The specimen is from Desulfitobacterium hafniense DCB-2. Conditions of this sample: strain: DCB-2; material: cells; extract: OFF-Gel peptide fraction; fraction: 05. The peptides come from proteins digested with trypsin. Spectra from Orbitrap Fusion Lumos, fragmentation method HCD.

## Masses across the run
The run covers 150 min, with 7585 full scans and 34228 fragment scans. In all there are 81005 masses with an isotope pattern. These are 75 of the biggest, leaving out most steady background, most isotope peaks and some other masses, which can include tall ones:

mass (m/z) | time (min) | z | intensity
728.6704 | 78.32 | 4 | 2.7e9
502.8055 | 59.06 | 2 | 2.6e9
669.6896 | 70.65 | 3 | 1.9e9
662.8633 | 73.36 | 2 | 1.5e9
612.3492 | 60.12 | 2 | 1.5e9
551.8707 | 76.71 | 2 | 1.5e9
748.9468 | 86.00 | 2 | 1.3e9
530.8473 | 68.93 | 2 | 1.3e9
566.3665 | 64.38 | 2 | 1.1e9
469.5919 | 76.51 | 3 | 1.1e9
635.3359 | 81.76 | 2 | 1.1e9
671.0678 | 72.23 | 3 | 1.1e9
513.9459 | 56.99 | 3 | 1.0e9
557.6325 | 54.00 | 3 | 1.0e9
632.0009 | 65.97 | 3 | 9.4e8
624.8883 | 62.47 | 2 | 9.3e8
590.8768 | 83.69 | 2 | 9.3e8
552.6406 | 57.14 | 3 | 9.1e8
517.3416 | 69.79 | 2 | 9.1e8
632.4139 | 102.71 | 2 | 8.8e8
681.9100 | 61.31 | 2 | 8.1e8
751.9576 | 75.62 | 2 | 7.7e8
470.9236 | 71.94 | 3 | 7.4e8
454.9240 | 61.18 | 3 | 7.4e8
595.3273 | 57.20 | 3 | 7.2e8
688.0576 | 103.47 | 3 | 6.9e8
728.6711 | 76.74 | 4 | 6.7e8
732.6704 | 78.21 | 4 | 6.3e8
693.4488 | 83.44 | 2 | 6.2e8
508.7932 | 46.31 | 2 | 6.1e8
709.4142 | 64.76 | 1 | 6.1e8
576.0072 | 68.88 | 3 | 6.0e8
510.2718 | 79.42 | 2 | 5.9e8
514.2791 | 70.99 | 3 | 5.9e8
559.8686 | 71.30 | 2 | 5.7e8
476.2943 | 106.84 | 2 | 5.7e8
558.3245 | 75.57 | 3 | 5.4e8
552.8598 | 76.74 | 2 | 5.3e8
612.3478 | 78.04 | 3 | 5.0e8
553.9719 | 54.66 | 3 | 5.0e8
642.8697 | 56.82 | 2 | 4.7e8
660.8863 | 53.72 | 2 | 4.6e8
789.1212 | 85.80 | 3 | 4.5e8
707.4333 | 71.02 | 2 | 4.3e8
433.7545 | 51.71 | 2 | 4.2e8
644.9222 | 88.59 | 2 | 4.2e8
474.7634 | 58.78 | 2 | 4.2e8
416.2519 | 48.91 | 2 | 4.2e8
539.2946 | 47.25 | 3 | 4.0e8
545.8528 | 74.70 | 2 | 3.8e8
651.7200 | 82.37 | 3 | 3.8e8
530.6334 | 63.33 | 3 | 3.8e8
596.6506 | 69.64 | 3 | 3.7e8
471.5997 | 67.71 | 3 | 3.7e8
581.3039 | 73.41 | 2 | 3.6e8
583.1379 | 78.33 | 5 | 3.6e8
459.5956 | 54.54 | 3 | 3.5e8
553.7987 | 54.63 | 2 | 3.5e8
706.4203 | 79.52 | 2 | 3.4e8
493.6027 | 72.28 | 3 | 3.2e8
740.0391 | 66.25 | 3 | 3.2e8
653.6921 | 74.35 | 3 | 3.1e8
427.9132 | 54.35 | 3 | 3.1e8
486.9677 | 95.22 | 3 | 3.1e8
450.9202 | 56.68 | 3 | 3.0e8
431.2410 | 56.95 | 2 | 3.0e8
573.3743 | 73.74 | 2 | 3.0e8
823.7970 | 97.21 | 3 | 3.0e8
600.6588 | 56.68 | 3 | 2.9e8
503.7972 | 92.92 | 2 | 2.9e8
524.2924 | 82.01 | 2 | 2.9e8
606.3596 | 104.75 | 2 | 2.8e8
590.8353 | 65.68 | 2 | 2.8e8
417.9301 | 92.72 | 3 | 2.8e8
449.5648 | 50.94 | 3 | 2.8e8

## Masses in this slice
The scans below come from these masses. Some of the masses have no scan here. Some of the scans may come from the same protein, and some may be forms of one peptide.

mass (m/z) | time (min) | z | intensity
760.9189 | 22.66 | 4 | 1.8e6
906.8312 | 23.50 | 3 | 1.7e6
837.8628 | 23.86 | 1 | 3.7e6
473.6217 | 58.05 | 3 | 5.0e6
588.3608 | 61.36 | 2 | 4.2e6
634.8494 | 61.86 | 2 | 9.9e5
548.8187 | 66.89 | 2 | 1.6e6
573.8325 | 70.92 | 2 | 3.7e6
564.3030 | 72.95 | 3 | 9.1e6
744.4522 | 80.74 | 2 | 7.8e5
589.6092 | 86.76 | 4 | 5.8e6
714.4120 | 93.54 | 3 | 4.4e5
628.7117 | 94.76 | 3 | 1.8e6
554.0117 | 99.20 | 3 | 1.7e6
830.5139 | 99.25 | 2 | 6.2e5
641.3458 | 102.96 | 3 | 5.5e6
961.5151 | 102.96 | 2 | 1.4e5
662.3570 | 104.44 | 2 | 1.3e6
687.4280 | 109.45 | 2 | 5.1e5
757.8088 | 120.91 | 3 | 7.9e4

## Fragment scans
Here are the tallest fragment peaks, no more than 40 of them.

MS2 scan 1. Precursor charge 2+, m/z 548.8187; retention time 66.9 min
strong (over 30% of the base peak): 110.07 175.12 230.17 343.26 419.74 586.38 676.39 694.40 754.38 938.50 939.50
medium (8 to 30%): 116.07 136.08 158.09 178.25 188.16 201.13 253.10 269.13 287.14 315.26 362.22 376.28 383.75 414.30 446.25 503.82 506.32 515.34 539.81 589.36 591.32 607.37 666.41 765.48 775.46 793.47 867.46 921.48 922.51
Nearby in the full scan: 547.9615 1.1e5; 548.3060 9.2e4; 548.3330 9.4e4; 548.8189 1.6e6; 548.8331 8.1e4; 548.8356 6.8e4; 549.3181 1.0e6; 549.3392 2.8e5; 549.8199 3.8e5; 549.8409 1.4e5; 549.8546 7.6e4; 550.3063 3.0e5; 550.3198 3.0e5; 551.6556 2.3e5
Annotated peaks: 175.12: y_1; 591.32: y_5; 754.38: y_6; 343.26: b_1; 506.32: b_2; 607.37: b_3; 694.40: b_4; 793.47: b_5; 922.51: b_6; 158.09: y_1-NH3; 287.14: y_2-NH3; 589.36: b_3-H2O; 676.39: b_4-H2O; 775.46: b_5-H2O; 315.26: a_1; 666.41: a_4; 765.48: a_5; 539.81: parent-H2O²⁺; 136.08: Y immonium; 230.17: intact tag
Best candidate: (+229.16)-LYTSVER [0.99]
From: Formate dehydrogenase, alpha subunit (Dhaf_1398, B8FNS9)

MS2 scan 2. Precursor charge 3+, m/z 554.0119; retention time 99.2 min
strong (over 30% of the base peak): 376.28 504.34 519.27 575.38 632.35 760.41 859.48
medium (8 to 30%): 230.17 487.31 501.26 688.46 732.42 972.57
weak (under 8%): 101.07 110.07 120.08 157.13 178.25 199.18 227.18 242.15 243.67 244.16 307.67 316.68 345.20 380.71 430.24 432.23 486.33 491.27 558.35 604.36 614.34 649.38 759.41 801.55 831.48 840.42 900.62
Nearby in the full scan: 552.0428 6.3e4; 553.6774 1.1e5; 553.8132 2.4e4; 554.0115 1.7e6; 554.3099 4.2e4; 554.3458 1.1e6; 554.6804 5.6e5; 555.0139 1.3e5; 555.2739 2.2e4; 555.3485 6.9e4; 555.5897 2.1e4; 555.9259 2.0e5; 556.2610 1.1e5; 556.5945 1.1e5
Annotated peaks: 376.28: y_1; 504.34: y_2; 575.38: y_3; 688.46: y_4; 801.55: y_5; 900.62: y_6; 345.20: b_1; 432.23: b_2; 519.27: b_3; 632.35: b_4; 760.41: b_5; 859.48: b_6; 972.57: b_7; 486.33: y_2-H2O; 487.31: y_2-NH3; 244.16: y_2-NH3²⁺; 558.35: y_3-NH3; 501.26: b_3-H2O; 614.34: b_4-H2O; 491.27: a_3; 604.36: a_4; 732.42: a_5; 831.48: a_6; 199.18: internal-LL-CO; 227.18: internal-LL; 242.15: internal-LQ; 101.07: Q immonium; 230.17: intact tag
Best candidate: (+229.16)-DSSLQVLLAQK(+229.16) [0.99]
From: ParB-like partition protein (Dhaf_4953, B8G0K9)

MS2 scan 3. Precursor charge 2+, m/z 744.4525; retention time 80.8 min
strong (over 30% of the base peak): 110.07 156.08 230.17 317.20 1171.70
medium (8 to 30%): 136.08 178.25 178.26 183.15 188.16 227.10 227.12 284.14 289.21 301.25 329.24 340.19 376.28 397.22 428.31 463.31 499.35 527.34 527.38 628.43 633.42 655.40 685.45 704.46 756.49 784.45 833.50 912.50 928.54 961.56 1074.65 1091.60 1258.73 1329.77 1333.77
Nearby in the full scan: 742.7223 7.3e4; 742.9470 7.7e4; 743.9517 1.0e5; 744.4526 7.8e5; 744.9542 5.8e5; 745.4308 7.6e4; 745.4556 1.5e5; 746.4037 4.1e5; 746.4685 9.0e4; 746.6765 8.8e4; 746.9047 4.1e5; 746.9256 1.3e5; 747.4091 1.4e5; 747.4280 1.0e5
Annotated peaks: 376.28: y_1; 463.31: y_2; 633.42: y_4; 704.46: y_5; 833.50: y_6; 961.56: y_7; 1074.65: y_8; 1171.70: y_9; 317.20: b_1; 527.34: b_3; 655.40: b_4; 784.45: b_5; 912.50: b_7; 289.21: a_1; 499.35: a_3; 230.17: intact tag
Best candidate: (+229.16)-SPLQEAGLSK(+229.16) [0.99]
From: ExsB family protein (Dhaf_1385, B8G2C3)

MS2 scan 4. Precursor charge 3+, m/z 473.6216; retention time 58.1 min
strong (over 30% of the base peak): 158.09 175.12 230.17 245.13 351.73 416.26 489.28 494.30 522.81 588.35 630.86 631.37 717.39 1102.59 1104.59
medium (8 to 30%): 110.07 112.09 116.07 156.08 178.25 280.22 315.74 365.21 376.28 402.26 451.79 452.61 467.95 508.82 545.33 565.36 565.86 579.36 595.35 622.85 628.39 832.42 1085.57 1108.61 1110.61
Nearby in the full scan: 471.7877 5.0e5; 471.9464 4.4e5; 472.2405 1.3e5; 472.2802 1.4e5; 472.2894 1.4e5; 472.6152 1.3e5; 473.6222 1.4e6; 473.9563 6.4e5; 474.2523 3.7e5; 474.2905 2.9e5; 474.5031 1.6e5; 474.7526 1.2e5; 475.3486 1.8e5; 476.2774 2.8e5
Annotated peaks: 175.12: y_1; 489.28: y_5; 588.35: y_6; 717.39: y_7; 832.42: y_8; 351.73: b_2²⁺; 416.26: b_3²⁺; 494.30: b_5²⁺; 522.81: b_6²⁺; 579.36: b_7²⁺; 158.09: y_1-NH3; 245.13: y_2-NH3; 112.09: R-NH3 immonium; 230.17: intact tag
Best candidate: (+229.16)-K(+229.16)DEVGGLSR [0.99]
From: Methyl-accepting chemotaxis sensory transducer (Dhaf_0283, B8G0T2)

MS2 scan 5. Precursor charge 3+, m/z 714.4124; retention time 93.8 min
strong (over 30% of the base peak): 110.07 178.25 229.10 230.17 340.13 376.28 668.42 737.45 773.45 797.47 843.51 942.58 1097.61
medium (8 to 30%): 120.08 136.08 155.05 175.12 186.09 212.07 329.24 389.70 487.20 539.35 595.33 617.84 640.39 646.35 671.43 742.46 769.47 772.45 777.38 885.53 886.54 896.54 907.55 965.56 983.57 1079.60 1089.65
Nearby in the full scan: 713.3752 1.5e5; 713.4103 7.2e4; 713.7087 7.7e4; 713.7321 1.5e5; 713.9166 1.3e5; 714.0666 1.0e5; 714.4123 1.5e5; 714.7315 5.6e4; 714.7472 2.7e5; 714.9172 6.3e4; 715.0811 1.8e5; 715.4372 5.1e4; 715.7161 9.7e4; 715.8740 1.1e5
Annotated peaks: 376.28: y_1; 539.35: y_2; 640.39: y_3; 737.45: y_4; 907.55: y_6; 668.42: b_4; 797.47: b_5; 896.54: b_6; 983.57: b_7; 1097.61: b_8; 617.84: b_9²⁺; 646.35: b_10²⁺; 965.56: b_7-H2O; 1079.60: b_8-H2O; 769.47: a_5; 110.07: H immonium; 136.08: Y immonium; 230.17: intact tag
Best candidate: (+229.16)-PILDEVSNHGIPTYK(+229.16) [0.99]
From: HTH OST-type domain-containing protein (Dhaf_2652, B8FW66)

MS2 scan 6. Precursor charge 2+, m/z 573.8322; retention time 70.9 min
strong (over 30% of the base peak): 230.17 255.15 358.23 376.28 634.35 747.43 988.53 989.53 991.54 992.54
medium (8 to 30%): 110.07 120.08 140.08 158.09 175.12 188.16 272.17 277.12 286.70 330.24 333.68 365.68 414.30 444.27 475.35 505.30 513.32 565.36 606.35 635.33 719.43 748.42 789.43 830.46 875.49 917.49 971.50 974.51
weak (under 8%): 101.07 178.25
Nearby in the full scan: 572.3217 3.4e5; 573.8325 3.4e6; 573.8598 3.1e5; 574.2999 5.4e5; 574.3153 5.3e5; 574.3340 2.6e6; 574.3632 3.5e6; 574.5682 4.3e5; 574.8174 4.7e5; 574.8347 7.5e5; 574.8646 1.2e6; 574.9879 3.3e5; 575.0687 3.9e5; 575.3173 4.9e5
Annotated peaks: 175.12: y_1; 272.17: y_2; 513.32: y_4; 789.43: y_6; 358.23: b_1; 505.30: b_2; 634.35: b_3; 747.43: b_4; 875.49: b_5; 158.09: y_1-NH3; 255.15: y_2-NH3; 330.24: a_1; 606.35: a_3; 719.43: a_4; 277.12: internal-FE; 101.07: Q immonium; 120.08: F immonium; 230.17: intact tag
Best candidate: (+229.16)-QFEIQPR [0.99]
From: HTH OST-type domain-containing protein (Dhaf_2652, B8FW66)

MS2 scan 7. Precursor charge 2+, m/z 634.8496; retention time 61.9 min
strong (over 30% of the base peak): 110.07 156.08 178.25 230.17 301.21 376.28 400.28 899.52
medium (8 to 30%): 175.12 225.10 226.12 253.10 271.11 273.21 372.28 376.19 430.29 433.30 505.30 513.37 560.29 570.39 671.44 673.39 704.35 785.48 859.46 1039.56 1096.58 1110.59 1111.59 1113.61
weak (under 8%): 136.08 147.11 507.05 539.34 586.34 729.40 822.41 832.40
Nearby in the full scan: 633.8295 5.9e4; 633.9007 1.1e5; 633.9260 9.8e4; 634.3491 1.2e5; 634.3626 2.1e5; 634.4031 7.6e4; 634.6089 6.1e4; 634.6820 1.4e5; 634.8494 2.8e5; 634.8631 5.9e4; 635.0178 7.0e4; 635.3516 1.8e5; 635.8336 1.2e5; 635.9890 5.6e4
Annotated peaks: 156.08: y_1; 271.11: y_2; 301.21: b_1; 400.28: b_2; 513.37: b_3; 570.39: b_4; 671.44: b_5; 785.48: b_6; 899.52: b_7; 253.10: y_2-H2O; 273.21: a_1; 372.28: a_2; 110.07: H immonium; 230.17: intact tag
Best candidate: (+229.16)-AVIGTNNVDH [0.99]
From: Formate dehydrogenase, alpha subunit (Dhaf_1398, B8FNS9)

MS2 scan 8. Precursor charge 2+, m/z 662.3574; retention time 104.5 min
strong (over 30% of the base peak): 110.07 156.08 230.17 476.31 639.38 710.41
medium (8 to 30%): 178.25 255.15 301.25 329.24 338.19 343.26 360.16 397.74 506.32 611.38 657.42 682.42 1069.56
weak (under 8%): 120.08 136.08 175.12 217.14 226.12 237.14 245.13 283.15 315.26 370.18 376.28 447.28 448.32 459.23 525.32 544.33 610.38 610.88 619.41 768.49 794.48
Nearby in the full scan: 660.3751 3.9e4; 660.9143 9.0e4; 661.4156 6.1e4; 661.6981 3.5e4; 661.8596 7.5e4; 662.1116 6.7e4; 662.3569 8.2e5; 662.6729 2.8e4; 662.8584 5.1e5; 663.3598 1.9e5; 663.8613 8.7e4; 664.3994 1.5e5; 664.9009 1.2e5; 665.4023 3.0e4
Annotated peaks: 156.08: y_1; 255.15: y_2; 370.18: y_3; 329.24: b_1; 476.31: b_2; 639.38: b_3; 710.41: b_4; 1069.56: b_7; 237.14: y_2-H2O; 301.25: a_1; 448.32: a_2; 611.38: a_3; 682.42: a_4; 217.14: internal-PF-CO; 245.13: internal-PF; 360.16: internal-PFD; 459.23: internal-PFDV; 110.07: H immonium; 120.08: F immonium; 136.08: Y immonium; 230.17: intact tag
Best candidate: (+229.16)-VFYAPFDVH [0.99]
From: Prevent-host-death family protein (Dhaf_4056, B8FT50)

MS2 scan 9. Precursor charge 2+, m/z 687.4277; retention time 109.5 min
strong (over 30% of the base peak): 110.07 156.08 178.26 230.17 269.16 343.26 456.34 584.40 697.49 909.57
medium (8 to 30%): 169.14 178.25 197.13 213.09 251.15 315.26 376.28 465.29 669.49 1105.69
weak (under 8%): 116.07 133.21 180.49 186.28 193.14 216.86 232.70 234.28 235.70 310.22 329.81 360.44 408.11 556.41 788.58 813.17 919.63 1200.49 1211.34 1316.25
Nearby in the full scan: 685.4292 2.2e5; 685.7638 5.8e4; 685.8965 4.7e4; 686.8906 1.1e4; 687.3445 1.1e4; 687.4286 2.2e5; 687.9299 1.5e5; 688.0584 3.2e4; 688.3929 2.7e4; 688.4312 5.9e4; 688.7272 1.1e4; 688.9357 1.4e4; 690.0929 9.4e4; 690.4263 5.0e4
Annotated peaks: 156.08: y_1; 269.16: y_2; 465.29: y_4; 343.26: b_1; 456.34: b_2; 584.40: b_3; 697.49: b_4; 909.57: b_6; 1105.69: b_8; 251.15: y_2-H2O; 315.26: a_1; 556.41: a_3; 669.49: a_4; 169.14: internal-PV-CO; 197.13: internal-PV; 213.09: internal-PD; 310.22: internal-PVL; 110.07: H immonium; 230.17: intact tag
Best candidate: (+229.16)-IIQLPDPVLH [0.99]
From: ParB-like partition protein (Dhaf_4953, B8G0K9)

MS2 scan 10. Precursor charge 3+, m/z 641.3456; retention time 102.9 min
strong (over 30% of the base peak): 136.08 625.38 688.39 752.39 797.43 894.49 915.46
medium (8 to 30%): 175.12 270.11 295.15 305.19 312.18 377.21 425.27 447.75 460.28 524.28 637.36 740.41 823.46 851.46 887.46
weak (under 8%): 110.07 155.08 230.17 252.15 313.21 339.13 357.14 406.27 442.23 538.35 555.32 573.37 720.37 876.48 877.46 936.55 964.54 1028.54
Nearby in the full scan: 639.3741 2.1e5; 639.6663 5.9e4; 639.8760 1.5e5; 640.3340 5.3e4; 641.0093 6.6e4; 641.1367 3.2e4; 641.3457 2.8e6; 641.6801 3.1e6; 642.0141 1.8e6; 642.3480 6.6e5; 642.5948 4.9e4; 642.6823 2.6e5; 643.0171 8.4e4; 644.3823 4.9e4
Annotated peaks: 175.12: y_1; 312.18: y_2; 425.27: y_3; 538.35: y_4; 625.38: y_5; 740.41: y_6; 797.43: y_7; 894.49: y_8; 447.75: y_8²⁺; 377.21: b_1; 524.28: b_2; 637.36: b_3; 752.39: b_4; 915.46: b_5; 1028.54: b_6; 295.15: y_2-NH3; 876.48: y_8-H2O; 877.46: y_8-NH3; 460.28: b_2-CH4SO; 573.37: b_3-CH4SO; 688.39: b_4-CH4SO; 851.46: b_5-CH4SO; 964.54: b_6-CH4SO; 887.46: a_5; 155.08: internal-PG; 270.11: internal-PGD; 357.14: internal-PGDS; 110.07: H immonium; 136.08: Y immonium; 230.17: intact tag
Best candidate: (+229.16)-M(+15.99)FIDYLPGDSLLHR [0.99]
From: Cobalt transport protein (Dhaf_3887, B8FSB5)

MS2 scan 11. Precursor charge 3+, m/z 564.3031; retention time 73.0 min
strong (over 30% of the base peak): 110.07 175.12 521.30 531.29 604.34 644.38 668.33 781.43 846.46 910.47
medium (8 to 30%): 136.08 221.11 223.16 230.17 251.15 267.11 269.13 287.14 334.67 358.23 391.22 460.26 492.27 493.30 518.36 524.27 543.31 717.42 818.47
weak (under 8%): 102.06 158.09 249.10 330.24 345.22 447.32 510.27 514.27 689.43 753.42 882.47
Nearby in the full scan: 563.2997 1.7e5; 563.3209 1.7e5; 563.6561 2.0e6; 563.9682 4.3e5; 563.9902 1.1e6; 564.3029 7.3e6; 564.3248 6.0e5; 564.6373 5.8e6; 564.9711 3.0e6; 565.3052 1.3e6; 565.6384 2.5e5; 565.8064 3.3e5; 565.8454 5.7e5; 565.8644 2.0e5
Annotated peaks: 175.12: y_1; 460.26: y_4; 531.29: y_5; 644.38: y_6; 781.43: y_7; 391.22: y_7²⁺; 358.23: b_1; 521.30: b_2; 668.33: b_3; 910.47: b_5; 524.27: b_6²⁺; 158.09: y_1-NH3; 287.14: y_2-NH3; 514.27: y_5-NH3; 604.34: b_3-CH4SO; 717.42: b_4-CH4SO; 846.46: b_5-CH4SO; 330.24: a_1; 493.30: a_2; 882.47: a_5; 223.16: internal-HL-CO; 249.10: internal-EH-H2O; 251.15: internal-HL; 267.11: internal-EH; 102.06: E immonium; 110.07: H immonium; 136.08: Y immonium; 230.17: intact tag
Best candidate: (+229.16)-QYM(+15.99)LEHLAGVER [0.99]
From: GntR domain protein (Dhaf_3405, B8FPJ1)

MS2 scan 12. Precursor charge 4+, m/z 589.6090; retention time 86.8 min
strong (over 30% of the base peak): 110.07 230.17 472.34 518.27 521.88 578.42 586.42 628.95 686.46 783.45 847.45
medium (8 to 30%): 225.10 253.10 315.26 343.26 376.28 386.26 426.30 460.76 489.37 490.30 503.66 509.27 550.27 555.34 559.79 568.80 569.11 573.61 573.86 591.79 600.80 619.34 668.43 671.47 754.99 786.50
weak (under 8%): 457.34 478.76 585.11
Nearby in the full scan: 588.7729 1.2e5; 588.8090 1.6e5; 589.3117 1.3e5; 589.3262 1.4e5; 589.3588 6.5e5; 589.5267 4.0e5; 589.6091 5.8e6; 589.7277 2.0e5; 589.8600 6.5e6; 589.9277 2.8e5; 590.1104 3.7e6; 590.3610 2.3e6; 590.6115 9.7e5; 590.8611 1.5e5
Annotated peaks: 376.28: y_1; 489.37: y_2; 586.42: y_3; 472.34: y_4²⁺; 521.88: y_5²⁺; 578.42: y_6²⁺; 628.95: y_7²⁺; 686.46: y_8²⁺; 754.99: y_9²⁺; 503.66: y_9³⁺; 343.26: b_1; 490.30: b_2; 619.34: b_3; 847.45: b_5; 550.27: b_7²⁺; 600.80: b_8²⁺; 426.30: b_2-CH4SO; 555.34: b_3-CH4SO; 668.43: b_4-CH4SO; 783.45: b_5-CH4SO; 591.79: b_8-H2O²⁺; 315.26: a_1; 573.61: parent-CH4SO⁴⁺; 585.11: parent-H2O⁴⁺; 225.10: internal-DH-CO; 253.10: internal-DH; 457.34: internal-VK(+229.16); 671.47: internal-TIVK(+229.16); 110.07: H immonium; 230.17: intact tag; 573.86: parent-CH4SO⁴⁺ iso1
Best candidate: (+229.16)-LM(+15.99)ELDHDTIVK(+229.16)PLK(+229.16) [0.99]
From: ExsB family protein (Dhaf_1385, B8G2C3)

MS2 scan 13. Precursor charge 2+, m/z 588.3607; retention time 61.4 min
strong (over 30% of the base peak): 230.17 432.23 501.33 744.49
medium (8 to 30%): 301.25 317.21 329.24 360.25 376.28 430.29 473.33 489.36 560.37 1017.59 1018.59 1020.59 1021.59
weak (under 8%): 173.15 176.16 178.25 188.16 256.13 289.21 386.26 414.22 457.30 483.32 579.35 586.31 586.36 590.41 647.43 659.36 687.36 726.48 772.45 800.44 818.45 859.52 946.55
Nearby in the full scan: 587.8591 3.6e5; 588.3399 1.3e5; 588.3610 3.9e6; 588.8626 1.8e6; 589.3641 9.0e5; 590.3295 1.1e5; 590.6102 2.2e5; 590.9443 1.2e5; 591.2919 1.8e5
Annotated peaks: 376.28: y_1; 489.36: y_2; 590.41: y_3; 647.43: y_4; 744.49: y_5; 859.52: y_6; 317.21: b_1; 432.23: b_2; 586.31: b_4; 687.36: b_5; 800.44: b_6; 726.48: y_5-H2O; 414.22: b_2-H2O; 289.21: a_1; 659.36: a_5; 772.45: a_6; 579.35: parent-H2O²⁺; 256.13: internal-PGT; 230.17: intact tag
Best candidate: (+229.16)-SDPGTLK(+229.16) [0.99]
From: Flagellar motor switch protein FliG (Dhaf_4149, B8FTR5)

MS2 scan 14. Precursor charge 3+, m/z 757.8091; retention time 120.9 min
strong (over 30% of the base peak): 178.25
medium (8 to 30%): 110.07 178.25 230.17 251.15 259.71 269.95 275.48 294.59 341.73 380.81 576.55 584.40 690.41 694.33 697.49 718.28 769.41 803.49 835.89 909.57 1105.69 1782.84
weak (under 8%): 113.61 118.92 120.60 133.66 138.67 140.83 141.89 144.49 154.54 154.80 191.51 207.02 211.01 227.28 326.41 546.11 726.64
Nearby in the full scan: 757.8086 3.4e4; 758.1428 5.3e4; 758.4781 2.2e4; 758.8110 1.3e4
Relative to scan 9, the neutral mass is about 897.56 Da heavier. Shared peaks include scan 9's b_3, b_4, b_6 and b_8.
Annotated peaks: 690.41: y_4; 803.49: y_5; 584.40: b_3; 697.49: b_4; 909.57: b_6; 1105.69: b_8; 110.07: H immonium; 230.17: intact tag
Best candidate: (+229.16)-IIQLPDPVLHLIQEGK(+229.16) [0.90]
From: ParB-like partition protein (Dhaf_4953, B8G0K9)

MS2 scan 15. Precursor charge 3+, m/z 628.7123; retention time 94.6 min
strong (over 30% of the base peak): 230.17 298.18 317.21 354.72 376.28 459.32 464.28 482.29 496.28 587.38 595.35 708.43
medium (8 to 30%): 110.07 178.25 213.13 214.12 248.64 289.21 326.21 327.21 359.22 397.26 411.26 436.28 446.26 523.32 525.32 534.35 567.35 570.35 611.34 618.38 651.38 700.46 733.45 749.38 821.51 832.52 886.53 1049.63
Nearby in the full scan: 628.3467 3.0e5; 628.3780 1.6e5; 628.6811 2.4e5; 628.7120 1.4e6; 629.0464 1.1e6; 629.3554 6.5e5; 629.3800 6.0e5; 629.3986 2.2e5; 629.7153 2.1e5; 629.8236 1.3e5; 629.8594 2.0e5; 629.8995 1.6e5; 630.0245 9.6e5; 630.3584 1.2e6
Annotated peaks: 376.28: y_1; 523.32: y_2; 651.38: y_3; 359.22: b_1; 496.28: b_2; 248.64: b_2²⁺; 595.35: b_3; 298.18: b_3²⁺; 708.43: b_4; 354.72: b_4²⁺; 821.51: b_5; 411.26: b_5²⁺; 1049.63: b_7; 525.32: b_7²⁺; 459.32: y_2-CH4SO; 587.38: y_3-CH4SO; 700.46: y_4-CH4SO; 886.53: y_6-CH4SO; 567.35: a_3; 110.07: H immonium; 230.17: intact tag
Best candidate: (+229.16)-EHVLILDAIQM(+15.99)K(+229.16) [0.99]
From: GntR domain protein (Dhaf_3405, B8FPJ1)

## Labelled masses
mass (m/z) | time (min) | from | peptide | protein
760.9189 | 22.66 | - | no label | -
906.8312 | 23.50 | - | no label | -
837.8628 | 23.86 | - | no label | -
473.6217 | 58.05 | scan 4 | (+229.16)-K(+229.16)DEVGGLSR | Methyl-accepting chemotaxis sensory transducer (B8G0T2)
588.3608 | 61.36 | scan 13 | (+229.16)-SDPGTLK(+229.16) | Flagellar motor switch protein FliG (B8FTR5)
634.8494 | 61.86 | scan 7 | (+229.16)-AVIGTNNVDH | Formate dehydrogenase, alpha subunit (B8FNS9)
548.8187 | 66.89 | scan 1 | (+229.16)-LYTSVER | Formate dehydrogenase, alpha subunit (B8FNS9)
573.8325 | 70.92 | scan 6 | (+229.16)-QFEIQPR | HTH OST-type domain-containing protein (B8FW66)
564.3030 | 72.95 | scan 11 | (+229.16)-QYM(+15.99)LEHLAGVER | GntR domain protein (B8FPJ1)
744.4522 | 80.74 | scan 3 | (+229.16)-SPLQEAGLSK(+229.16) | ExsB family protein (B8G2C3)
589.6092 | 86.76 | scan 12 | (+229.16)-LM(+15.99)ELDHDTIVK(+229.16)PLK(+229.16) | ExsB family protein (B8G2C3)
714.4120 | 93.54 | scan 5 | (+229.16)-PILDEVSNHGIPTYK(+229.16) | HTH OST-type domain-containing protein (B8FW66)
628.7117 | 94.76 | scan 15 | (+229.16)-EHVLILDAIQM(+15.99)K(+229.16) | GntR domain protein (B8FPJ1)
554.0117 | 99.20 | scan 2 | (+229.16)-DSSLQVLLAQK(+229.16) | ParB-like partition protein (B8G0K9)
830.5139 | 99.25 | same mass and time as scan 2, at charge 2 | (+229.16)-DSSLQVLLAQK(+229.16) | ParB-like partition protein (B8G0K9)
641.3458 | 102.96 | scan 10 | (+229.16)-M(+15.99)FIDYLPGDSLLHR | Cobalt transport protein (B8FSB5)
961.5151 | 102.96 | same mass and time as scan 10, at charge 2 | (+229.16)-M(+15.99)FIDYLPGDSLLHR | Cobalt transport protein (B8FSB5)
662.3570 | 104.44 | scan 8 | (+229.16)-VFYAPFDVH | Prevent-host-death family protein (B8FT50)
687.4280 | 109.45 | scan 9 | (+229.16)-IIQLPDPVLH | ParB-like partition protein (B8G0K9)
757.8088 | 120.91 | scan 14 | (+229.16)-IIQLPDPVLHLIQEGK(+229.16) | ParB-like partition protein (B8G0K9)

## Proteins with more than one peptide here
- Scans 1 and 7: 2 peptides of Formate dehydrogenase, alpha subunit (Dhaf_1398, B8FNS9). These scans cover residues 339-348 and 497-503 of its 893 residues.
- Scans 2, 9 and 14: 3 peptides of ParB-like partition protein (Dhaf_4953, B8G0K9). These scans cover residues 160-175 and 189-199 of its 283 residues.
- Scans 3 and 12: 2 peptides of ExsB family protein (Dhaf_1385, B8G2C3). These scans cover residues 142-151 and 228-241 of its 267 residues.
- Scans 5 and 6: 2 peptides of HTH OST-type domain-containing protein (Dhaf_2652, B8FW66). These scans cover residues 23-37 and 228-234 of its 253 residues.
- Scans 11 and 15: 2 peptides of GntR domain protein (Dhaf_3405, B8FPJ1). These scans cover residues 199-210 and 217-228 of its 239 residues.